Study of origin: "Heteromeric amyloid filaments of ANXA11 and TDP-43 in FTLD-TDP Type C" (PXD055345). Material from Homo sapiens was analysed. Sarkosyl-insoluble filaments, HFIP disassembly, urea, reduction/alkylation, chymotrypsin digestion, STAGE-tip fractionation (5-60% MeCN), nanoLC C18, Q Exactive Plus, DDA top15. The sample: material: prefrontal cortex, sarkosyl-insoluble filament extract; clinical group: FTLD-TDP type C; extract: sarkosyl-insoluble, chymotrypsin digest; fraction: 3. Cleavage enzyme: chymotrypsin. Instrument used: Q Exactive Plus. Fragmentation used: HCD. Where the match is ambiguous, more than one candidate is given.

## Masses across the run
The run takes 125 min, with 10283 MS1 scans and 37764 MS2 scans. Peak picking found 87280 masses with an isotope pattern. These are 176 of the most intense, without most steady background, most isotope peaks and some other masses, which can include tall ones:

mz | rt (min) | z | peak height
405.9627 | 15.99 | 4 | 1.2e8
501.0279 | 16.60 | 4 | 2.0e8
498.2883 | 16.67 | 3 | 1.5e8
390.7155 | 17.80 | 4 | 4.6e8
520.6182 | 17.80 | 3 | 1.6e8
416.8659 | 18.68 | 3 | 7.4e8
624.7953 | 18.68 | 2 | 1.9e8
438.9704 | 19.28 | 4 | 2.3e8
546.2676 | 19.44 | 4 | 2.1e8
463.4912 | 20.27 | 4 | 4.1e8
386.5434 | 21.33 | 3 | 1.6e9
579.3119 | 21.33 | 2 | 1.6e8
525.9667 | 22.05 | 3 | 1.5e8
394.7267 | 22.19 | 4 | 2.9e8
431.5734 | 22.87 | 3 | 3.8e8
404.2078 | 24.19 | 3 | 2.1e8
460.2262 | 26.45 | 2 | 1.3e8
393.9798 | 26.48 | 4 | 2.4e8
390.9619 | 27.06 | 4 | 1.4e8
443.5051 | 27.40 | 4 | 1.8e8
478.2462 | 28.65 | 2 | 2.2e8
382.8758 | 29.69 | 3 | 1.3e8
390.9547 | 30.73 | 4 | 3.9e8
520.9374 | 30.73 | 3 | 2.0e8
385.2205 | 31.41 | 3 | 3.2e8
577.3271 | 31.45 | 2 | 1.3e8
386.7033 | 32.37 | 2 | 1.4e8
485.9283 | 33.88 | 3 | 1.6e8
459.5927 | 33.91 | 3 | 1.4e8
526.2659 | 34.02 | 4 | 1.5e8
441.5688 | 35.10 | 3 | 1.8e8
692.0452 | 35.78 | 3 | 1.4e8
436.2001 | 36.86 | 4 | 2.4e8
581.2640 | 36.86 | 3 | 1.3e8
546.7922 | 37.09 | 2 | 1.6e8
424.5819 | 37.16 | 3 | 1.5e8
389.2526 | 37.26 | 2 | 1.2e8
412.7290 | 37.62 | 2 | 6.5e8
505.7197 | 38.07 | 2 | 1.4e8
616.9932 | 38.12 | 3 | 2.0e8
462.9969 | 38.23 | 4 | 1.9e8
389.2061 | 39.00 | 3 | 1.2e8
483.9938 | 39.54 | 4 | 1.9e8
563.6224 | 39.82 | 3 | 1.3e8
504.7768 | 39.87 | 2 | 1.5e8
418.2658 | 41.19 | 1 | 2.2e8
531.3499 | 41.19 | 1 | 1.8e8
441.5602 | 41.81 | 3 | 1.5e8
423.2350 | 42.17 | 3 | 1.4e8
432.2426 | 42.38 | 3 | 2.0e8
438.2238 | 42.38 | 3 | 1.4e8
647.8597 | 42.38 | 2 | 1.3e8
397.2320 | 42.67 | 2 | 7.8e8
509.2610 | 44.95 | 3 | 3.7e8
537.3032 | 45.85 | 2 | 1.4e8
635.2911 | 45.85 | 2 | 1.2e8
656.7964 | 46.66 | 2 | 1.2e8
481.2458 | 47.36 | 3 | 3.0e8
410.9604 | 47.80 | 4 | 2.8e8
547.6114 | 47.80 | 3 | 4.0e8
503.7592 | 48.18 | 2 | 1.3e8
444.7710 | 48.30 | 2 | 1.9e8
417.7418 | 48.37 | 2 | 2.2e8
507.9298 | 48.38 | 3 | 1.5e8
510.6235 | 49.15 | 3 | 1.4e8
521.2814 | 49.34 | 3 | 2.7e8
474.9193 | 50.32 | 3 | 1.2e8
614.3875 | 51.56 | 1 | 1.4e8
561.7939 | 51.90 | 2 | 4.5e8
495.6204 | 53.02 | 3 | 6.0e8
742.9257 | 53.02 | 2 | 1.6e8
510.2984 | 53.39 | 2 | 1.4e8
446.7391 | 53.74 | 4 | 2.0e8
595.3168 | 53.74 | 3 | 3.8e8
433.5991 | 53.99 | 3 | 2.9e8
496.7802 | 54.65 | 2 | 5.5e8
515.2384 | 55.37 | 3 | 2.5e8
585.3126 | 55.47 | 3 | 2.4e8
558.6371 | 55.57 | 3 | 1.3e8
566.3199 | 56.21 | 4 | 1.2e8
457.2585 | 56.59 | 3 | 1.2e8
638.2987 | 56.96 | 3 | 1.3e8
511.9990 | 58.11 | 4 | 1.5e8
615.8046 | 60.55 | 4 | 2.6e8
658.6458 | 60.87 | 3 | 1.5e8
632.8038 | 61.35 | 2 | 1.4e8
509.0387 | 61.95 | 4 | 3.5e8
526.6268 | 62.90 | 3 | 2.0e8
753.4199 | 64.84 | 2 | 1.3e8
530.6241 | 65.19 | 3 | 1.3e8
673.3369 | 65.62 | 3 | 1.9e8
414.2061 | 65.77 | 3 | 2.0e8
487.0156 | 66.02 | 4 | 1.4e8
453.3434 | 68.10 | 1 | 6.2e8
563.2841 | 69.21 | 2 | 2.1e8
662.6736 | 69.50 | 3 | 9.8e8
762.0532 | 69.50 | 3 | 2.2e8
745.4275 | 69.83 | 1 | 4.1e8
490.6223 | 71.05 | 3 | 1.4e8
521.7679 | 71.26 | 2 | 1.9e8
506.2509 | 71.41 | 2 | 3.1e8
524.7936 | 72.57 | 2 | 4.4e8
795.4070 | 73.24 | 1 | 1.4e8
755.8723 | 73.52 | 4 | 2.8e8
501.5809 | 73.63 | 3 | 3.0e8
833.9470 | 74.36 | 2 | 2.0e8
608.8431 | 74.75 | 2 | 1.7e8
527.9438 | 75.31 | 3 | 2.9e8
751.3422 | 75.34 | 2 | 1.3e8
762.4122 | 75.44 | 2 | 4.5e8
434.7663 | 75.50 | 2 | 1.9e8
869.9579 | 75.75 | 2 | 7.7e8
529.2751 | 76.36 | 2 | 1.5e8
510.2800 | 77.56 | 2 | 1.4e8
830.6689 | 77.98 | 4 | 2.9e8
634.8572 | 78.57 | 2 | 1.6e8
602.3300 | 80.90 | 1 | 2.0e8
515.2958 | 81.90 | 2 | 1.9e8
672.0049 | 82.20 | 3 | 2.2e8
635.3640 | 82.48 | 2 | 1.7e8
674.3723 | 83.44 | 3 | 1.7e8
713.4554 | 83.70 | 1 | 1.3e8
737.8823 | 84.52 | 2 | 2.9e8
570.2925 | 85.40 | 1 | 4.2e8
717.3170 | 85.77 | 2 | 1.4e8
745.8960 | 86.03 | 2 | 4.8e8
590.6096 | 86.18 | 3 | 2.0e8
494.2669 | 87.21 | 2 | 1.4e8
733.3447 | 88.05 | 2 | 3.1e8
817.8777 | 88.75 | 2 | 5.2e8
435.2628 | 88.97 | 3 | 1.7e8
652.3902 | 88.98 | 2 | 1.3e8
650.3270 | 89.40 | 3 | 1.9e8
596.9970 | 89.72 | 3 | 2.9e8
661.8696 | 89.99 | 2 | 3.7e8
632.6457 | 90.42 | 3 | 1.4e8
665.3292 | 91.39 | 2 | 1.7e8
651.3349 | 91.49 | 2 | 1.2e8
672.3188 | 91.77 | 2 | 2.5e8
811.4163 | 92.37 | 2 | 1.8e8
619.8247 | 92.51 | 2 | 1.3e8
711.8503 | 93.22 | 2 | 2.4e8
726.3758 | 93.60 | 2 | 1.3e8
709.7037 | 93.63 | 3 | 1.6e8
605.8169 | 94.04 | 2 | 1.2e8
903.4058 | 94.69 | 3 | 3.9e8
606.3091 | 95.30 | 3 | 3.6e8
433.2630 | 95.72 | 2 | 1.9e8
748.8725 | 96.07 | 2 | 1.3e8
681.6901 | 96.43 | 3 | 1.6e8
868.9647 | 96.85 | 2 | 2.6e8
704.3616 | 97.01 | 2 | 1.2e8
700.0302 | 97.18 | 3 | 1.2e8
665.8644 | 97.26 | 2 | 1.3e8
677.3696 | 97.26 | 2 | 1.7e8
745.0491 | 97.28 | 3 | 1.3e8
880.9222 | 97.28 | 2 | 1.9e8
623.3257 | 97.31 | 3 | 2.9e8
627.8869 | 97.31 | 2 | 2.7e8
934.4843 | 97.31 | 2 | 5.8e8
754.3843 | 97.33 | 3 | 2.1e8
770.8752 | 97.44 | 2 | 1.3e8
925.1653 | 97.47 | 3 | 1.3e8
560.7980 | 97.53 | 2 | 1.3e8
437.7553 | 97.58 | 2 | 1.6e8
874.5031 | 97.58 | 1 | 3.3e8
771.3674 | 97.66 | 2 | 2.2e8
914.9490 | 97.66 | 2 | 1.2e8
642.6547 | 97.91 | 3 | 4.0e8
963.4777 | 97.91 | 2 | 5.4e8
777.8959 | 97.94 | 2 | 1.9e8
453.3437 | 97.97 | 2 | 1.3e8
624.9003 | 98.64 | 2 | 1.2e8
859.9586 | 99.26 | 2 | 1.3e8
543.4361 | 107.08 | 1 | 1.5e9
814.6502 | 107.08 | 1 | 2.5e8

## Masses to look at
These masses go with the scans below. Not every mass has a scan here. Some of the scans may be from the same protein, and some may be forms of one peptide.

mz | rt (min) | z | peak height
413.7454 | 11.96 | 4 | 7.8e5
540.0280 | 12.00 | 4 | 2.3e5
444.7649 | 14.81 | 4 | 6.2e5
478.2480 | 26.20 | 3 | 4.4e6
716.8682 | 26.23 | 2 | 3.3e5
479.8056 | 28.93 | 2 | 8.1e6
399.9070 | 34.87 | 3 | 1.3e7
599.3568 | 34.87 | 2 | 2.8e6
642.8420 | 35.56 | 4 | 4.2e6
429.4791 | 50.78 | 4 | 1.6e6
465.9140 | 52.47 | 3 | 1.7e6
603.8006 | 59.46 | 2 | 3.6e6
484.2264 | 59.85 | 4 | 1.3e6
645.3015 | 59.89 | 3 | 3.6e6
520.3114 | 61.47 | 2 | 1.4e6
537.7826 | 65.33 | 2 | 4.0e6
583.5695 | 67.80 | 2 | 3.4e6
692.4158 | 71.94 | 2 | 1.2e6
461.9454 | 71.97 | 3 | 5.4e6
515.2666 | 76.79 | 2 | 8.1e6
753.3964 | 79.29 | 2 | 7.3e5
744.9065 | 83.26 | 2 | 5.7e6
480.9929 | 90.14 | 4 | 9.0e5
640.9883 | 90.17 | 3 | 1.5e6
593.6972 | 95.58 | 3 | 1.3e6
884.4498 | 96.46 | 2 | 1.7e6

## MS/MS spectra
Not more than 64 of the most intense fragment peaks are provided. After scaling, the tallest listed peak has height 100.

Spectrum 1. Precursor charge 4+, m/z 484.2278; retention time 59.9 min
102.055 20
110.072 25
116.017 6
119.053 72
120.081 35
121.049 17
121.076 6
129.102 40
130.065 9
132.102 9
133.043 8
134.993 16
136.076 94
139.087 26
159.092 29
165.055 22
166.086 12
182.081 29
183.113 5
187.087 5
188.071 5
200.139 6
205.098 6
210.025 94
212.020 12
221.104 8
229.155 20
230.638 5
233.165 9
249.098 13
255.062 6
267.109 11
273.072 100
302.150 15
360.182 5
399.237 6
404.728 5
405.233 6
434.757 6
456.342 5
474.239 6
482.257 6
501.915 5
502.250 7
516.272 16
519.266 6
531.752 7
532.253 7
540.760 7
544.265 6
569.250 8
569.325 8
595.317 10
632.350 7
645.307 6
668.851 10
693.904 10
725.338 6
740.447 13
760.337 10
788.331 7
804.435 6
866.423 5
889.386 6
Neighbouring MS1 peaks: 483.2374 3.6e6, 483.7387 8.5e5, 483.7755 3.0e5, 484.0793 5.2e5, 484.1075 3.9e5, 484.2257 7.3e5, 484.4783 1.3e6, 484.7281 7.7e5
Marked peaks: a1 at 102.055, H immonium at 110.072, C(cam) immonium at 133.043, Y immonium at 136.076, W immonium at 159.092, y1 at 182.081, b2-H2O at 249.098, b2 at 267.109, b8-H2O++ at 474.239, b5-H2O at 519.266, b9-H2O++ at 531.752, b9-H2O++ M+1 at 532.253, b9++ at 540.760, y4 at 569.250, b6-H2O at 632.350, y6 at 725.338
Likeliest peptide: EHAKALWEDEGVRAC[+57.0215]Y (high)

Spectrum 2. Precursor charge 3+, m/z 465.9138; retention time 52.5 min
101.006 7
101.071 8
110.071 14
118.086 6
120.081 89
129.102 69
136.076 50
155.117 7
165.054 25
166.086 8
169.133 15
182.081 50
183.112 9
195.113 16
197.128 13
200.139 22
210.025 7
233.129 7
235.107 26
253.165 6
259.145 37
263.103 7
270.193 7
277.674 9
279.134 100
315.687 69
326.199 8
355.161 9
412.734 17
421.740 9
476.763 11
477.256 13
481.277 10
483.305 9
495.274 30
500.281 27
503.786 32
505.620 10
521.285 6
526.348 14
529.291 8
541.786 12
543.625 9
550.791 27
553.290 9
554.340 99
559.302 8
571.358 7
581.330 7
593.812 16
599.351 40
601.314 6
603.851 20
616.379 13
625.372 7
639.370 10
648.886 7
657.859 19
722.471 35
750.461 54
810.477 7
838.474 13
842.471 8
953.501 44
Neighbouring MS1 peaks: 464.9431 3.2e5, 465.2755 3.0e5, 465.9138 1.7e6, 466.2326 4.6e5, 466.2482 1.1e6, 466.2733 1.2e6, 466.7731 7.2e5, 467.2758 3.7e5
Marked peaks: Q immonium at 101.071, F immonium at 120.081, Y immonium at 136.076, y1 at 182.081, b2-NH3 at 253.165, b2 at 270.193, y2 at 279.134, b7-H2O++ at 412.734, b7++ at 421.740, b8++ at 495.274, b4 at 500.281, b9-NH3++ at 550.791, b9++ at 559.302, a5 at 571.358, b5 at 599.351, b7 at 842.471
Likeliest peptide: IRTEVKDFQPY (very high)

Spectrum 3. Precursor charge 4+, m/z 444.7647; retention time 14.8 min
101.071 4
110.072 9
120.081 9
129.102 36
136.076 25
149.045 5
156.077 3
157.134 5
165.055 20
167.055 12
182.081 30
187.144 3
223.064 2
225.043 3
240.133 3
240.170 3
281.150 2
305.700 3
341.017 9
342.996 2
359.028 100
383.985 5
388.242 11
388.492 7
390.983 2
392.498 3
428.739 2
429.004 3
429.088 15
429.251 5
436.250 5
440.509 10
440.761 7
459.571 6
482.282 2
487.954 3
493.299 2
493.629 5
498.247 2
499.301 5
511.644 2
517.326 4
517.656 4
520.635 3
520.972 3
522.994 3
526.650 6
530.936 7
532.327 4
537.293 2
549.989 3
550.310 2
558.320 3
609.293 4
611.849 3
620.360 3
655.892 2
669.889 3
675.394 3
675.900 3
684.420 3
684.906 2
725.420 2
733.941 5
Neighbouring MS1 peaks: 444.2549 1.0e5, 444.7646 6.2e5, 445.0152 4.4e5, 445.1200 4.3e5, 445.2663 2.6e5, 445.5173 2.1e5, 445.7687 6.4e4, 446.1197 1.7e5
Marked peaks: Q immonium at 101.071, b2++ at 129.102, Y immonium at 136.076, y1 at 182.081, b2-NH3 at 240.170, y2 at 281.150, b5-NH3++ at 305.700, parent-NH3++++ at 440.509, parent-NH3++++ M+1 at 440.761, b12+++ at 499.301, b13+++ at 532.327, y4 at 537.293, y13+++ at 549.989, b11-NH3++ at 675.900, b11++ at 684.420
Likeliest peptide: KKIEKQLQKDKQVY (high)

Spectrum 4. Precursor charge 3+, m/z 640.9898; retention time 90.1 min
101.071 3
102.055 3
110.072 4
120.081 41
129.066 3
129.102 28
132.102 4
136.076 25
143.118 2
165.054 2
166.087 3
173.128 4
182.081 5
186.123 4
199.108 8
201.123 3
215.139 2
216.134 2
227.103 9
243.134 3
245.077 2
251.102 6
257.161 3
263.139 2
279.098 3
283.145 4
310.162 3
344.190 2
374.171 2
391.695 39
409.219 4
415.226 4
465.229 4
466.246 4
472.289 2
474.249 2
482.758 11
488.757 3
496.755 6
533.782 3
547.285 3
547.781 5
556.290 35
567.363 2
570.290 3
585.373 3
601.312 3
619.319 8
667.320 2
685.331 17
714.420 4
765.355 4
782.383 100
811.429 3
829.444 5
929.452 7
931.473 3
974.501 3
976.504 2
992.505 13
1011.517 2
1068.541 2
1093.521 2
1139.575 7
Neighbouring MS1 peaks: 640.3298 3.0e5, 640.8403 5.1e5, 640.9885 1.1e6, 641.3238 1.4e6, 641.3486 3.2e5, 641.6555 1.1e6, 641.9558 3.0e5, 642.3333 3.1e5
Marked peaks: a2 at 101.071, E immonium at 102.055, b3-H2O++ at 120.081, b2 at 129.066, Y immonium at 136.076, y1 at 182.081, internal-GK at 186.123, internal-PE-CO at 199.108, internal-IE-CO at 215.139, internal-KS at 216.134, internal-PE at 227.103, internal-IE at 243.134, internal-ED at 245.077, internal-DY-CO at 251.102, b3 at 257.161, internal-DY at 279.098, b4 at 344.190, internal-FPE at 374.171, y6++ at 391.695, y3 at 409.219, b8++ at 415.226, y7++ at 465.229, b5 at 472.289, b9++ at 496.755, y4 at 556.290, b6-H2O at 567.363, b10++ at 570.290, b6 at 585.373, internal-PEFAR at 601.312, y5-H2O at 667.320, y5 at 685.331, b7 at 714.420, y6-NH3 at 765.355, y6 at 782.383, b8-H2O at 811.429, b8 at 829.444, y7 at 929.452, b9-H2O at 974.501, b9 at 992.505, b10 at 1139.575
Likeliest peptide: AGKSKIEDYFPEFARY (very high)

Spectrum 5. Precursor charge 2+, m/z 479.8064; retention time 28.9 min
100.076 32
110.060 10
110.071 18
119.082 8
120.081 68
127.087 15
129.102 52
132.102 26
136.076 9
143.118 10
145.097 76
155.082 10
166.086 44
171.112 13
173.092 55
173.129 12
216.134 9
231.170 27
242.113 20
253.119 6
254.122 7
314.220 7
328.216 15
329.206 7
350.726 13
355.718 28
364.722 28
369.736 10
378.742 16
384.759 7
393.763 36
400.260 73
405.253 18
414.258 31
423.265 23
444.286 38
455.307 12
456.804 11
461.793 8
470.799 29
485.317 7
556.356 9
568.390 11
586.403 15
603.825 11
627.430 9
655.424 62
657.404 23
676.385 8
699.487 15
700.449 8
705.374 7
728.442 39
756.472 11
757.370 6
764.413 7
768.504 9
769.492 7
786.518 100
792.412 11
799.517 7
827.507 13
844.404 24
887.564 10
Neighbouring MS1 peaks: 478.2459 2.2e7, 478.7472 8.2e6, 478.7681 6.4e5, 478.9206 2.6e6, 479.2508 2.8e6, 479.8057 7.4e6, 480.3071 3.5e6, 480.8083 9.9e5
Marked peaks: y1 at 132.102, internal-AV-CO at 143.118, a2 at 145.097, b2-H2O at 155.082, internal-AV at 171.112, b2 at 173.092, y2 at 231.170, b3-H2O at 242.113, b6++ at 329.206, b7-H2O++ at 355.718, b7++ at 364.722, y7-H2O++ at 384.759, y7++ at 393.763, b8-H2O++ at 405.253, b8++ at 414.258, y8++ at 444.286, internal-RKAV at 455.307, parent-H2O++ at 470.799, internal-SIRK at 485.317, y5 at 586.403, b6 at 657.404, y6 at 699.487, a7 at 700.449, b7 at 728.442, y7-H2O at 768.504, y7-NH3 at 769.492, y7 at 786.518, a8 at 799.517, b8 at 827.507, y8 at 887.564
Likeliest peptide: ATSIRKAVL (very high)

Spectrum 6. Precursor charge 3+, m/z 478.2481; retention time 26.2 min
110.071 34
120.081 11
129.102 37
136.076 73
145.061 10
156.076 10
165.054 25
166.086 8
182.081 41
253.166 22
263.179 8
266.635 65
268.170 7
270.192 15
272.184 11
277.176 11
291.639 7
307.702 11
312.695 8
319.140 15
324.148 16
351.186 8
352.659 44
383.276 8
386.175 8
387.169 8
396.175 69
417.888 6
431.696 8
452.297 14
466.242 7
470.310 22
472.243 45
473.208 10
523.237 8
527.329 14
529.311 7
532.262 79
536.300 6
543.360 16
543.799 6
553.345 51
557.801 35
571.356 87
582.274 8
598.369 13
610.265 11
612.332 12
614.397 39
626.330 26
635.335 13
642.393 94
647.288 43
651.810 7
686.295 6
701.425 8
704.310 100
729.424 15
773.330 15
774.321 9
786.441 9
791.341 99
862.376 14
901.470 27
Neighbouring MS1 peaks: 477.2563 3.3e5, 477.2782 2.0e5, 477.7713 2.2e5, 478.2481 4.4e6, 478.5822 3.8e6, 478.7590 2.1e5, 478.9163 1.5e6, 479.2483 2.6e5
Marked peaks: H immonium at 110.071, Y immonium at 136.076, internal-SG at 145.061, y1 at 182.081, b2-NH3 at 253.166, y4++ at 266.635, b2 at 270.192, b5-H2O++ at 277.176, b6-H2O++ at 312.695, y2 at 319.140, y5++ at 324.148, internal-GRH at 351.186, y6++ at 352.659, b3 at 383.276, internal-GDGR at 386.175, y7-H2O++ at 387.169, y7++ at 396.175, y8++ at 431.696, b4-H2O at 452.297, b4 at 470.310, parent-H2O+++ at 472.243, y9-H2O++ at 473.208, y4 at 532.262, a5 at 543.360, b5-H2O at 553.345, b11++ at 557.801, b5 at 571.356, y11++ at 582.274, a6 at 614.397, b12++ at 626.330, b6 at 642.393, y5 at 647.288, y12-NH3++ at 651.810, y6-H2O at 686.295, a7 at 701.425, y6 at 704.310, b7 at 729.424, y7-H2O at 773.330, y7-NH3 at 774.321, b8 at 786.441, y7 at 791.341, y8 at 862.376, b9 at 901.470
Likeliest peptide: LRISTASGDGRHY (very high)

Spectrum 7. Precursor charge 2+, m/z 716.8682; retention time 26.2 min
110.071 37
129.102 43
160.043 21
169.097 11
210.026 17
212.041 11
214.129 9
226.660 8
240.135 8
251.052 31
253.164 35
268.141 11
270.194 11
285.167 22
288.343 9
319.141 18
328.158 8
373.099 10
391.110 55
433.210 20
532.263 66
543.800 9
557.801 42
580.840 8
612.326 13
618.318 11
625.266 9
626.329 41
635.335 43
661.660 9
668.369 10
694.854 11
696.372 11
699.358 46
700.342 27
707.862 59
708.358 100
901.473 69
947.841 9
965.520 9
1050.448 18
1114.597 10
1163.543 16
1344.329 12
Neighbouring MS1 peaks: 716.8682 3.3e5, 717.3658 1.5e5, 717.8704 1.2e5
The same neutral mass as scan 6, in a different charge state and at about the same time. The peaks in common include scan 6's b2, b9, b11++, b12++, y2 and y4.
Marked peaks: H immonium at 110.071, internal-GR at 214.129, b2-NH3 at 253.164, b2 at 270.194, y2 at 319.141, y4 at 532.263, b11++ at 557.801, b12++ at 626.329, parent-H2O++ at 707.862, parent-NH3++ at 708.358, b9 at 901.473, b11 at 1114.597, y11 at 1163.543
Likeliest peptide: LRISTASGDGRHY (high)

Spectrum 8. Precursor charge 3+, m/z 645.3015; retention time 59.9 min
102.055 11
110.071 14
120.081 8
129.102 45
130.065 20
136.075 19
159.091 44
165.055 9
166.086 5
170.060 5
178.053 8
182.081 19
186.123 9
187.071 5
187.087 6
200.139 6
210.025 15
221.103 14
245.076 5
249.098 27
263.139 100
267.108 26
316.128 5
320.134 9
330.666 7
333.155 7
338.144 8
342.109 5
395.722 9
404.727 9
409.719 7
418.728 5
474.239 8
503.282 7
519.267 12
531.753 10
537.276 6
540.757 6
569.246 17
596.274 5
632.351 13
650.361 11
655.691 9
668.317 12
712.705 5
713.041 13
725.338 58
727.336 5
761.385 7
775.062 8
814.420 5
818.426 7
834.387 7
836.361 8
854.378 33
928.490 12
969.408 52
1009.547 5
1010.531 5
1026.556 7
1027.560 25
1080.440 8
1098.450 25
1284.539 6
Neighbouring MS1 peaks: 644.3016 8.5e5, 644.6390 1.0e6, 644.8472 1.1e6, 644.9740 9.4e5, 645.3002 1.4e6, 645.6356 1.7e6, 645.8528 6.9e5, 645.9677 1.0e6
Same neutral mass as scan 1, at another charge and at about the same time. Shared peaks include scan 1's b2, b9++, y1, y4 and y6.
Marked peaks: a1 at 102.055, H immonium at 110.071, Y immonium at 136.075, W immonium at 159.091, y1 at 182.081, internal-EG at 187.071, internal-AK at 200.139, internal-ED at 245.076, b2-H2O at 249.098, b2 at 267.108, internal-WE at 316.128, b3-H2O at 320.134, b3 at 338.144, y2 at 342.109, b7-H2O++ at 409.719, b7++ at 418.728, b8-H2O++ at 474.239, b5-H2O at 519.267, b9-H2O++ at 531.753, b5 at 537.276, b9++ at 540.757, y4 at 569.246, b10-H2O++ at 596.274, b6-H2O at 632.351, b6 at 650.361, y5 at 668.317, y6 at 725.338, b7-H2O at 818.426, y14++ at 834.387, y7-H2O at 836.361, y7 at 854.378, y8 at 969.408, y9-H2O at 1080.440, y9 at 1098.450, y10 at 1284.539
Likeliest peptide: EHAKALWEDEGVRAC[+57.0215]Y (very high)

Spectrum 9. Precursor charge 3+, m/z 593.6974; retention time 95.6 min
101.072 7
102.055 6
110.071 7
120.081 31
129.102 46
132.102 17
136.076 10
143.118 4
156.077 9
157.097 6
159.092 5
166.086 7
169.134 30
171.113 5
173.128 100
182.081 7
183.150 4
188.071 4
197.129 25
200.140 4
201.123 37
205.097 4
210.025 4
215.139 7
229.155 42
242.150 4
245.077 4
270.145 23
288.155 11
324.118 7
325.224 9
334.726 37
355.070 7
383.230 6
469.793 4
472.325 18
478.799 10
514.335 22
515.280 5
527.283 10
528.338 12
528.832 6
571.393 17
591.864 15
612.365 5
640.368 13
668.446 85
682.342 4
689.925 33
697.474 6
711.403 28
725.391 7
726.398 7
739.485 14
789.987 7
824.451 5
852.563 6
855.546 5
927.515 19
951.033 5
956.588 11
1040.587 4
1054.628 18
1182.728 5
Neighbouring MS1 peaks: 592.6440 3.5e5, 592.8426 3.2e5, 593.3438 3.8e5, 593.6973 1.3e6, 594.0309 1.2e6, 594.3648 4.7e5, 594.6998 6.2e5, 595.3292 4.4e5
Marked peaks: y1 at 132.102, internal-VA-CO at 143.118, internal-PV-CO at 169.134, internal-VA at 171.113, a2 at 173.128, internal-PV at 197.129, b2 at 201.123, b3-H2O at 270.145, b3 at 288.155, internal-PVK at 325.224, y6++ at 334.726, b4-H2O at 383.230, y4 at 472.325, internal-PVKSD at 527.283, y5 at 571.393, y11++ at 591.864, internal-PVKSDI at 640.368, y6 at 668.446, y13++ at 689.925, y7 at 739.485, y15++ at 789.987, y8 at 852.563, b9 at 927.515, y10 at 1054.628, y11 at 1182.728
Likeliest peptide: SISIPVKSDIAPVARLL (very high)

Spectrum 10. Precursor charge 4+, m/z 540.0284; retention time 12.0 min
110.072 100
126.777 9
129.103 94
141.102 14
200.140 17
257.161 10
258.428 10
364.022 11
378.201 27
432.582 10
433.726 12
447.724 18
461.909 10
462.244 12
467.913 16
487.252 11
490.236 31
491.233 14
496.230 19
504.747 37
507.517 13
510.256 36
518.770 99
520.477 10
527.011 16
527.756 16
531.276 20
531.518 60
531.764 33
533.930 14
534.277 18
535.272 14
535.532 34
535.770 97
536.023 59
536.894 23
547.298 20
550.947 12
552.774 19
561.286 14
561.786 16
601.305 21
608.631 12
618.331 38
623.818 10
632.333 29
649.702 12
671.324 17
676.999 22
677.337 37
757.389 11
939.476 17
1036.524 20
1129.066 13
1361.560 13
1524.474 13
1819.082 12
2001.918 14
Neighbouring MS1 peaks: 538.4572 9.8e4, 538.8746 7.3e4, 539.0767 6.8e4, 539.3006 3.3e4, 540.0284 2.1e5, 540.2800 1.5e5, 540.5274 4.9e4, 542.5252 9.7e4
Marked peaks: H immonium at 110.072, y6++ at 378.201, b8++ at 447.724, internal-HNLP at 462.244, y4 at 490.236, b9-NH3++ at 496.230, b9++ at 504.747, y9-NH3++ at 510.256, y9++ at 518.770, parent-H2O++++ at 535.532, parent-NH3++++ at 535.770, parent-NH3++++ M+1 at 536.023, internal-PPSHK at 547.298, b10-NH3++ at 552.774, b10++ at 561.286, b10++ M+1 at 561.786, y5-NH3 at 601.305, y5 at 618.331, y11-NH3++ at 623.818, y11++ at 632.333, y18+++ at 676.999, y18+++ M+1 at 677.337, b7 at 757.389, y8 at 939.476, y9 at 1036.524
Likeliest peptide: KGNIETNHNLPPSHKSRNN (very high)

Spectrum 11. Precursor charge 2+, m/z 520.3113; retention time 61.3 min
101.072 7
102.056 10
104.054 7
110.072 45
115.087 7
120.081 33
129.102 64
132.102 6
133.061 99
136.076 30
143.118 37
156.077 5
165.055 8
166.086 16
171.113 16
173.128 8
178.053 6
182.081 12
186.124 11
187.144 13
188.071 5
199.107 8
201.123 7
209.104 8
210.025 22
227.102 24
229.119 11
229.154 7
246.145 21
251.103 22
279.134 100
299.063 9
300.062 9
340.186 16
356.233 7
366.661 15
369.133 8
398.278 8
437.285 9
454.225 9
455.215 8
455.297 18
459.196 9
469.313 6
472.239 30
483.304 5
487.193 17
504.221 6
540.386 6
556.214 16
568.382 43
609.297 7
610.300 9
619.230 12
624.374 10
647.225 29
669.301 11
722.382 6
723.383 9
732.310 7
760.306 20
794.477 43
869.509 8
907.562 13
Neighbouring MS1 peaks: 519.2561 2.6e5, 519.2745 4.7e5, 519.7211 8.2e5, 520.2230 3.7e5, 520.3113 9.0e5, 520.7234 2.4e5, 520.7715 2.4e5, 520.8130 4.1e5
Marked peaks: nothing assigned
Likeliest peptide: no confident match

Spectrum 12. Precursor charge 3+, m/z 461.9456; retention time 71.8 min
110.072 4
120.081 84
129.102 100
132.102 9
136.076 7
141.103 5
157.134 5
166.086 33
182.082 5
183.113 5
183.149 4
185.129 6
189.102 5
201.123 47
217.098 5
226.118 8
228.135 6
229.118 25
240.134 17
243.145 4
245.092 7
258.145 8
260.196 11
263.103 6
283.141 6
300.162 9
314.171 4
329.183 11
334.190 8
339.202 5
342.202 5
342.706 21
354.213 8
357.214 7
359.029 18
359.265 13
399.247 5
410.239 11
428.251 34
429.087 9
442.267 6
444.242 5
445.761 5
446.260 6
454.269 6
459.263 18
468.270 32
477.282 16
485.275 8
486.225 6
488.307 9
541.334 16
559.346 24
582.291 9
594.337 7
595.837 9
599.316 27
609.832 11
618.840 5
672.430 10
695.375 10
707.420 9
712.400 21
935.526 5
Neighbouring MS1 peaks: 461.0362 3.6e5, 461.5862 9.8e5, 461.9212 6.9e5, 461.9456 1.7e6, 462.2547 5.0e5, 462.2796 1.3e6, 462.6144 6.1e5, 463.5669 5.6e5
Marked peaks: y1 at 132.102, b2 at 228.135, b5++ at 300.162, b3-NH3 at 339.202, y3 at 359.265, y4 at 488.307, y5-H2O at 541.334, y5 at 559.346, b5-NH3 at 582.291, b5 at 599.316, y6 at 672.430, b6-NH3 at 695.375, b6 at 712.400
Likeliest peptide: LNKQDLLAEKVL (very high)

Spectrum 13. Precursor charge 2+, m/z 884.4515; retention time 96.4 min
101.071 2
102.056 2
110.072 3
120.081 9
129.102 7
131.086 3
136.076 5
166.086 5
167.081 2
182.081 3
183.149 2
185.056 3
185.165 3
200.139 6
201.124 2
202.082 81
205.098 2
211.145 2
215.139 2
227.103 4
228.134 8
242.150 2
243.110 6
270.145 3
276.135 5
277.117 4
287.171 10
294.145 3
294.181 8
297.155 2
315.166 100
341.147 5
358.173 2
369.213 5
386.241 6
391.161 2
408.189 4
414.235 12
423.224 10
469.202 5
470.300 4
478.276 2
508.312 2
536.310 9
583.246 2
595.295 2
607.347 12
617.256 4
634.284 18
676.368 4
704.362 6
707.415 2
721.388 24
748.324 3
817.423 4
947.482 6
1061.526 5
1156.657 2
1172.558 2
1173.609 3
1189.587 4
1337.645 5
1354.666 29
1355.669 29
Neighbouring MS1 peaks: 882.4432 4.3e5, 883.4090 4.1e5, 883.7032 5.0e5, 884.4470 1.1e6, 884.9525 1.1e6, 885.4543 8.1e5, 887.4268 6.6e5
Marked peaks: Q immonium at 101.071, E immonium at 102.056, F immonium at 120.081, y1 at 166.086, b2-NH3 at 185.056, internal-NL-CO at 200.139, b2 at 202.082, internal-PE at 227.103, internal-NL at 228.134, internal-NQ at 243.110, y2-H2O at 276.135, y2-NH3 at 277.117, a3 at 287.171, y2 at 294.145, internal-VPP at 294.181, b3-H2O at 297.155, b3 at 315.166, internal-NPE at 341.147, a4 at 386.241, y3-NH3 at 391.161, y3 at 408.189, b4 at 414.235, internal-PPVE at 423.224, internal-PENQ at 469.202, internal-PPVEL at 536.310, internal-PPVELA at 607.347, y5-NH3 at 617.256, y5 at 634.284, b7 at 707.415, y6 at 748.324, y12-NH3 at 1337.645, y12 at 1354.666, y12 M+1 at 1355.669
Likeliest peptide: SNLVPPVELANPENQF (very high)

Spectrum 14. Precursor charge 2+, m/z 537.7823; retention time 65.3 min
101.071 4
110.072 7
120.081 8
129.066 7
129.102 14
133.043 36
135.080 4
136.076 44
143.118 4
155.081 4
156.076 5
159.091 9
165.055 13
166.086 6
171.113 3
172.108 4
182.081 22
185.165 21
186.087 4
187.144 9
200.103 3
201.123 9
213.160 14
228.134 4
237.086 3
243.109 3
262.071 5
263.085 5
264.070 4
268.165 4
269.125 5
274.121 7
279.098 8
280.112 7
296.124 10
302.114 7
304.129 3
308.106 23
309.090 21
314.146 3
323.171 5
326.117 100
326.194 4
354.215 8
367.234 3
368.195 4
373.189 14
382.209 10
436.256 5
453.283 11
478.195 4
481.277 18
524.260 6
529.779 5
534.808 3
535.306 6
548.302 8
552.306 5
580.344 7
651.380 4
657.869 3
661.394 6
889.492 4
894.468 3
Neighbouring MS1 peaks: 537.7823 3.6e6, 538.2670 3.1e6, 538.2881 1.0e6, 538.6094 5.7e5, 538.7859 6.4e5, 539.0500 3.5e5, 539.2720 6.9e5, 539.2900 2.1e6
Marked peaks: a2 at 129.102, Y immonium at 136.076, y1 at 182.081, internal-AGA at 200.103, internal-VAG at 228.134, internal-GAN at 243.109, internal-PGL at 268.165, internal-GGPG at 269.125, y2-NH3 at 279.098, y2 at 296.124, internal-AGAN at 314.146, internal-PGLV at 367.234, b5 at 368.195, a6 at 453.283, y5-NH3 at 478.195, b6 at 481.277, b7 at 580.344, b8 at 651.380
Likeliest peptide: VGGPGLVAGANY (very high)

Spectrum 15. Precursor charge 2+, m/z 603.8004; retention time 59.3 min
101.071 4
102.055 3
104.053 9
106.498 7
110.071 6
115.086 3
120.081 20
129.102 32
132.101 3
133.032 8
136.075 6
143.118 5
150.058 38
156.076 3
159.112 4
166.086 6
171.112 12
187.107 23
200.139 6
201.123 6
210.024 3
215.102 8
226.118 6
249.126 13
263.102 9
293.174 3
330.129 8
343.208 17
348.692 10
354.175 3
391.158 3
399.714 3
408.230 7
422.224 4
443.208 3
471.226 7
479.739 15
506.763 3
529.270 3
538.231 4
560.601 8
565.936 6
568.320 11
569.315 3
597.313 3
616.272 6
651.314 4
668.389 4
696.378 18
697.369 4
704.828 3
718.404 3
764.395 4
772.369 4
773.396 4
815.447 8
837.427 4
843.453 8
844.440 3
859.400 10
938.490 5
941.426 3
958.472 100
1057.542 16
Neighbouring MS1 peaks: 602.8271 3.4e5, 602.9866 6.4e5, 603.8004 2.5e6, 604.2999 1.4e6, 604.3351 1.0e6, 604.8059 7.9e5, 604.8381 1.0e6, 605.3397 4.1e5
Marked peaks: Q immonium at 101.071, M immonium at 104.053, F immonium at 120.081, y1 at 150.058, a2 at 159.112, b2 at 187.107, internal-DV at 215.102, internal-PQ at 226.118, y2 at 249.126, internal-FD at 263.102, b3 at 343.208, b6++ at 348.692, internal-PQQ at 354.175, internal-QFD at 391.158, b7++ at 422.224, b8-NH3++ at 471.226, b8++ at 479.739, b9++ at 529.270, b5 at 568.320, internal-PQQFD at 616.272, b6 at 696.378, a7 at 815.447, b7 at 843.453, b8 at 958.472, b9 at 1057.542
Likeliest peptide: VSRPQQFDVM (very high)

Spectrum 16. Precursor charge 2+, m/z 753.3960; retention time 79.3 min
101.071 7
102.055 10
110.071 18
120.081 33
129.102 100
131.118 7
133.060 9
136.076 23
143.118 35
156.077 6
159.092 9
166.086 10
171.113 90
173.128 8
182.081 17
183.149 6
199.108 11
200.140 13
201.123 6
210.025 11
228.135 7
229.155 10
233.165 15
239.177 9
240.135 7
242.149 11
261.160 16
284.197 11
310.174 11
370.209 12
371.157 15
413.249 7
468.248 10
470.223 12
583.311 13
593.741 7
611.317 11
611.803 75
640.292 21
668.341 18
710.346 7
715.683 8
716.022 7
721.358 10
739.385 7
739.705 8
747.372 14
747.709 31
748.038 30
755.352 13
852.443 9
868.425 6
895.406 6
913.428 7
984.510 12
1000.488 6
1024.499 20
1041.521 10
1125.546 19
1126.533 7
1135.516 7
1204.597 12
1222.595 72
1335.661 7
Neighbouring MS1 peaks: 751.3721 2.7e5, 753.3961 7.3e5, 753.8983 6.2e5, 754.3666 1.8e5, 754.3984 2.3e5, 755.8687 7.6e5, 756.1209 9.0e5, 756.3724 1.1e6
Marked peaks: Y immonium at 136.076, a2 at 143.118, b2 at 171.113, y1 at 182.081, internal-PT at 199.108, internal-AK at 200.140, b3 at 284.197, y2 at 310.174, internal-PTGD at 371.157, y4 at 468.248, internal-PTGDV at 470.223, internal-PTGDVI at 583.311, y12++ at 611.803, y6 at 640.292, y13++ at 668.341, y8 at 852.443, y10 at 1024.499, y11 at 1125.546, y12-H2O at 1204.597, y12 at 1222.595, y13 at 1335.661
Likeliest peptide: AVLPTGDVIGDSAKY (very high)

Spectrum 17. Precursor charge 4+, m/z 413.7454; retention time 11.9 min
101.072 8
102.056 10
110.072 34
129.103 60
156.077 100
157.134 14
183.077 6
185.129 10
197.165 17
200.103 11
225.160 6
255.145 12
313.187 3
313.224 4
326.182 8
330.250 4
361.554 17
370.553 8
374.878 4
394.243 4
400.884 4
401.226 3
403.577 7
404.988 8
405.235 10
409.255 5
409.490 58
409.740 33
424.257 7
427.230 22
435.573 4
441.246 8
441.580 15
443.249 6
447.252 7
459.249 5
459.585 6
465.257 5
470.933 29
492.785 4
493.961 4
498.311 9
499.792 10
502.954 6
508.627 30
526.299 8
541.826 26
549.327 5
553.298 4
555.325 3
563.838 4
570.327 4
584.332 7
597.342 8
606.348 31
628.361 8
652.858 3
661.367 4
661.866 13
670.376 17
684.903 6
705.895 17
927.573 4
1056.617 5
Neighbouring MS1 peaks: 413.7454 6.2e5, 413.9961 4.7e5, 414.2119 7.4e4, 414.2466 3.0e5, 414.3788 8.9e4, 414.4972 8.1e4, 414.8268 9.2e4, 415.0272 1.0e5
Marked peaks: Q immonium at 101.072, E immonium at 102.056, H immonium at 110.072, y1 at 156.077, internal-LA-CO at 157.134, internal-LA at 185.129, internal-AQ at 200.103, b2-NH3 at 225.160, y2 at 255.145, internal-LAQ at 313.187, b3 at 313.224, y3 at 326.182, y10+++ at 361.554, b11+++ at 409.255, parent-NH3++++ at 409.490, parent-NH3++++ M+1 at 409.740, b4-NH3 at 424.257, y4 at 427.230, y12+++ at 447.252, y13+++ at 470.933, y9++ at 498.311, b9++ at 499.792, y14+++ at 508.627, y5 at 526.299, y10++ at 541.826, b5-NH3 at 553.298, b10-NH3++ at 555.325, b10++ at 563.838, b5 at 570.327, y11-H2O++ at 597.342, y11++ at 606.348, y12-H2O++ at 661.367, y12-NH3++ at 661.866, y12++ at 670.376, y13++ at 705.895
Likeliest peptide: KLAQESGRKKVTAVH (very high)

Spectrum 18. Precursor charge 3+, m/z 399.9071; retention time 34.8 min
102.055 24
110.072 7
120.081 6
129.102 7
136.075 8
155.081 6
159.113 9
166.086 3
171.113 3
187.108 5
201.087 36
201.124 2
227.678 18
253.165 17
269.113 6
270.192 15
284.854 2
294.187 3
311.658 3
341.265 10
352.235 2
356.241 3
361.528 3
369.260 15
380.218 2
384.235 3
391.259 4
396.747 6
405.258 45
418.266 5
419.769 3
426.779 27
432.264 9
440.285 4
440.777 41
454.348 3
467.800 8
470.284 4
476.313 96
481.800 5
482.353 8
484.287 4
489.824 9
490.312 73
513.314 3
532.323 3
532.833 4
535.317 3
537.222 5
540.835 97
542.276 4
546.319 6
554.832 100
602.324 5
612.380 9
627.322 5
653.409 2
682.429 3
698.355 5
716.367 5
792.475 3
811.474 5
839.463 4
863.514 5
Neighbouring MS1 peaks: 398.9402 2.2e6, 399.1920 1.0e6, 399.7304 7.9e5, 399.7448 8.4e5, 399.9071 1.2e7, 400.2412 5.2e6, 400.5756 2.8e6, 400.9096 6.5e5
Marked peaks: E immonium at 102.055, internal-AV at 171.113, y2-H2O at 201.087, b2-NH3 at 253.165, b2 at 270.192, a3 at 341.265, b3-NH3 at 352.235, b3 at 369.260, internal-GRAV at 384.235, b7-NH3++ at 396.747, b7++ at 405.258, b8-NH3++ at 432.264, b8++ at 440.777, b9-NH3++ at 481.800, b9++ at 490.312, b10-NH3++ at 546.319, b10++ at 554.832, y6 at 602.324, b6 at 653.409, y7-H2O at 698.355, y7 at 716.367, b8-NH3 at 863.514
Likeliest peptide: IRVINGRAVEA (very high)

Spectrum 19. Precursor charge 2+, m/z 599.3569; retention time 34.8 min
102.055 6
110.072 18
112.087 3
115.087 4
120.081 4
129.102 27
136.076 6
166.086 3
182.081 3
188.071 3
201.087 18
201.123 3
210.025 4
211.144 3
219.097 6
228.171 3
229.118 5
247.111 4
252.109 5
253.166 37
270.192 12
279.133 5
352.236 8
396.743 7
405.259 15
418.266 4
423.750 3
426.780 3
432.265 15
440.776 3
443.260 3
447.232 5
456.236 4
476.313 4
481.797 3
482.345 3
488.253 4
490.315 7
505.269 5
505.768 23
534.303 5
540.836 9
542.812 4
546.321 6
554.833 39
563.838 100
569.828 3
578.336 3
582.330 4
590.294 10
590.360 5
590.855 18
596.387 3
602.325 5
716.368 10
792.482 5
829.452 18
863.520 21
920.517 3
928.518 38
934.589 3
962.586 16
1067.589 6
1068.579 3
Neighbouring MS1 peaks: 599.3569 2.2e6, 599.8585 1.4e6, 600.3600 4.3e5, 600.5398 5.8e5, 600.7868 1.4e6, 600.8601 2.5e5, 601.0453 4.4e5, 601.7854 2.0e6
The same neutral mass as scan 18, at another charge and at about the same time. Shared peaks include that scan's b2, b7++, b8++, b9++, b10++, y6 and y7.
Marked peaks: E immonium at 102.055, R-NH3 immonium at 112.087, y2-H2O at 201.087, internal-VE-CO at 201.123, y2 at 219.097, internal-VE at 229.118, b2-NH3 at 253.166, b2 at 270.192, b3-NH3 at 352.236, b7-NH3++ at 396.743, b7++ at 405.259, b8-NH3++ at 432.265, b8++ at 440.776, b9-NH3++ at 481.797, b4 at 482.345, b9++ at 490.315, y10-NH3++ at 534.303, y10++ at 542.812, b10-NH3++ at 546.321, b10++ at 554.833, b5 at 596.387, y6 at 602.325, y7 at 716.368, b7-NH3 at 792.482, y8 at 829.452, b8-NH3 at 863.520, y9 at 928.518, b9-NH3 at 962.586, y10-NH3 at 1067.589
Likeliest peptide: IRVINGRAVEA (very high)

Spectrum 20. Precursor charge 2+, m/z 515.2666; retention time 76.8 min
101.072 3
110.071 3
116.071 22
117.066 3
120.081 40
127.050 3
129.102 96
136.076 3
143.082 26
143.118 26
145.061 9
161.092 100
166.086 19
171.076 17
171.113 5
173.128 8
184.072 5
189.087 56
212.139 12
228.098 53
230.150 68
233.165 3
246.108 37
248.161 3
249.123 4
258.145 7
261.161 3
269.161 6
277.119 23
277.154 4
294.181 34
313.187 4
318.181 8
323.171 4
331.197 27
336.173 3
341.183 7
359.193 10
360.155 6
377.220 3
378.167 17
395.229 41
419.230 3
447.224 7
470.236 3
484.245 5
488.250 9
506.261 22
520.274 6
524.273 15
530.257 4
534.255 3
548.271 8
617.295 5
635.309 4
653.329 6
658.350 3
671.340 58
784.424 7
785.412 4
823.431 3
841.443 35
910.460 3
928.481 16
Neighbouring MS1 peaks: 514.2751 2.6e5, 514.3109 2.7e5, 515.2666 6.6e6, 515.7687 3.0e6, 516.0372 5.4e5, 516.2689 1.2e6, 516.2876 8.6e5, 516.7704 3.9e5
Marked peaks: internal-SG-CO at 117.066, F immonium at 120.081, internal-SG-H2O at 127.050, internal-GI-CO at 143.118, internal-SG at 145.061, a2 at 161.092, y1 at 166.086, b2-H2O at 171.076, internal-GI at 171.113, b2 at 189.087, internal-TK-H2O at 212.139, b3-H2O at 228.098, internal-TK at 230.150, internal-IF-CO at 233.165, b3 at 246.108, internal-FE-CO at 249.123, internal-SGI at 258.145, internal-IF at 261.161, internal-FE at 277.119, y2-NH3 at 277.154, y2 at 294.181, internal-GIF at 318.181, a4 at 331.197, y5++ at 336.173, b4-H2O at 341.183, b4 at 359.193, internal-FET-H2O at 360.155, y3-H2O at 377.220, internal-FET at 378.167, y3 at 395.229, internal-GIFE at 447.224, b5-H2O at 488.250, b5 at 506.261, y4 at 524.273, b6-H2O at 617.295, b6 at 635.309, y5-H2O at 653.329, y5 at 671.340, y6 at 784.424, y7-H2O at 823.431, y7 at 841.443, y8-H2O at 910.460, y8 at 928.481
Likeliest peptide: TSGIFETKF (very high)

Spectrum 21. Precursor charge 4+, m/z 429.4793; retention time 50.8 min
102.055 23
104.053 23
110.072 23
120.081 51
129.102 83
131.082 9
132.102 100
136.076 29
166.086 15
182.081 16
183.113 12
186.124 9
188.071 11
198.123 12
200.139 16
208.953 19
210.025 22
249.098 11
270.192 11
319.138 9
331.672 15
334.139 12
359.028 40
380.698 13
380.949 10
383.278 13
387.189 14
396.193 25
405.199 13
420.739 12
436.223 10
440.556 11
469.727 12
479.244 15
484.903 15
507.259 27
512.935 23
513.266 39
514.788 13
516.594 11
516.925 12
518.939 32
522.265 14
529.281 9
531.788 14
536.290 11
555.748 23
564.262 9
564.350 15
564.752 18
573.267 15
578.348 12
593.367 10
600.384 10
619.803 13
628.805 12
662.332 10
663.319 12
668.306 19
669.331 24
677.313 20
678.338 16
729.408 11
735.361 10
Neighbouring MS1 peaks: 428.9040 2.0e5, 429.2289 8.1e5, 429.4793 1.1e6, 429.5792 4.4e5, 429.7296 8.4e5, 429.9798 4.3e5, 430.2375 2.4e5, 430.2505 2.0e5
Marked peaks: a1 at 102.055, H immonium at 110.072, F immonium at 120.081, y1 at 132.102, b2-H2O at 249.098, b5-H2O++ at 331.672, internal-EFG at 334.139, internal-EKE at 387.189, b6-H2O++ at 396.193, b6++ at 405.199, b7-H2O++ at 469.727, b9-H2O++ at 555.748, b9++ at 564.752, b10-H2O++ at 619.803, b10++ at 628.805, b5-H2O at 662.332, b5-NH3 at 663.319, b11-H2O++ at 669.331, b11++ at 678.338, b12++ at 735.361
Likeliest peptide: EHREKEFGDKVNLL with an M+1 precursor (high)

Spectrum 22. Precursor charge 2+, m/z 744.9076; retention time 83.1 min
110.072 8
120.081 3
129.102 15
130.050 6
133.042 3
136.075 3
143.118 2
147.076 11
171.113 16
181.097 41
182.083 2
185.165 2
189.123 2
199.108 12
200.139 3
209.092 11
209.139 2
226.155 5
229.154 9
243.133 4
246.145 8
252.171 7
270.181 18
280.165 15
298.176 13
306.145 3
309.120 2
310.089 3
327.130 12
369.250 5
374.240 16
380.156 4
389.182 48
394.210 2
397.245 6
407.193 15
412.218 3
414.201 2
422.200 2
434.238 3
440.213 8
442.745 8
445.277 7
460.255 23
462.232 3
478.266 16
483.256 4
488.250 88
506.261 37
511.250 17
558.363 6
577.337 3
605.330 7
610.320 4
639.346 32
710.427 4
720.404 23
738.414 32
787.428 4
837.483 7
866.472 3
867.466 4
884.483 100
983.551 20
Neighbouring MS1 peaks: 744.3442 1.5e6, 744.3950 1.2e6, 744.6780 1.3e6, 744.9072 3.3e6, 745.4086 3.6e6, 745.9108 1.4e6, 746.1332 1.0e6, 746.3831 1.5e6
Marked peaks: Y immonium at 136.075, internal-PVT-H2O at 280.165, internal-PVT at 298.176, y2 at 306.145, internal-PVTV at 397.245, b8-NH3++ at 434.238, b8++ at 442.745, y4-H2O at 488.250, y4 at 506.261, y5 at 605.330, b7 at 787.428, b8-H2O at 866.472, b8-NH3 at 867.466, b8 at 884.483, b9 at 983.551
Likeliest peptide: VKGYLPEPVTVTW (low)

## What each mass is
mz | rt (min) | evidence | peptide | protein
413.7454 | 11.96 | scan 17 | KLAQESGRKKVTAVH | IDH3G
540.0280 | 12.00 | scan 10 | KGNIETNHNLPPSHKSRNN | IDH3G
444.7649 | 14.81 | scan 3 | KKIEKQLQKDKQVY | GNAS
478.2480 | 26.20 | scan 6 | LRISTASGDGRHY | GNAS
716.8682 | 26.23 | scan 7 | LRISTASGDGRHY | GNAS
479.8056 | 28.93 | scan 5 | ATSIRKAVL | IDH3G
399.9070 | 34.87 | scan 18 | IRVINGRAVEA | IDH3G
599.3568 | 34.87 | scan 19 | IRVINGRAVEA | IDH3G
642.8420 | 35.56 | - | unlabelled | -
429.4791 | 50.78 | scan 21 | EHREKEFGDKVNLL with an M+1 precursor | PRXL2A
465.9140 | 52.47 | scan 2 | IRTEVKDFQPY | PRXL2A
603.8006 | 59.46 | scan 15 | VSRPQQFDVM | IDH3G
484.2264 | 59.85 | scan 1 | EHAKALWEDEGVRAC[+57.0215]Y | GNAS
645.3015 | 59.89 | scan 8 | EHAKALWEDEGVRAC[+57.0215]Y | GNAS
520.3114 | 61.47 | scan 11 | unlabelled | -
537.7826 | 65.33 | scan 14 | VGGPGLVAGANY | IDH3G
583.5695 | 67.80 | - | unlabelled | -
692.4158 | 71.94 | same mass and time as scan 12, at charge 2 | LNKQDLLAEKVL | GNAS
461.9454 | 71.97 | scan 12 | LNKQDLLAEKVL | GNAS
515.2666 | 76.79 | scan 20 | TSGIFETKF | GNAS
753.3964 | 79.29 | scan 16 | AVLPTGDVIGDSAKY | A2M
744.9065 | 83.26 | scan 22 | VKGYLPEPVTVTW (only a guess) | -
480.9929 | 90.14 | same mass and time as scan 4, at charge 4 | AGKSKIEDYFPEFARY | GNAS
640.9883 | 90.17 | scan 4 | AGKSKIEDYFPEFARY | GNAS
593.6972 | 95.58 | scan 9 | SISIPVKSDIAPVARLL | A2M
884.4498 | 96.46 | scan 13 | SNLVPPVELANPENQF | GNAS

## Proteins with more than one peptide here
- Scans 1, 3, 4, 6, 7, 8, 12, 13 and 20: 7 peptides of Guanine nucleotide-binding protein G(s) subunit alpha isoforms short (GNAS, P63092). These scans cover residues 24-37, 111-126, 148-163, 204-212, 291-318 and 346-358 of its 394 residues.
- Scans 2 and 21: 2 peptides of Peroxiredoxin-like 2A (PRXL2A, Q9BRX8). These scans cover residues 117-127 and 197-210 of its 229 residues.
- Scans 5, 10, 14, 15, 17, 18 and 19: 6 peptides of Isocitrate dehydrogenase [NAD] subunit gamma, mitochondrial (IDH3G, P51553). These scans cover residues 115-133, 206-220, 261-270, 288-299, 345-353 and 383-393 of its 393 residues.
- Scans 9 and 16: 2 peptides of Alpha-2-macroglobulin (A2M, P01023). These scans cover residues 525-541 and 544-558 of its 1474 residues.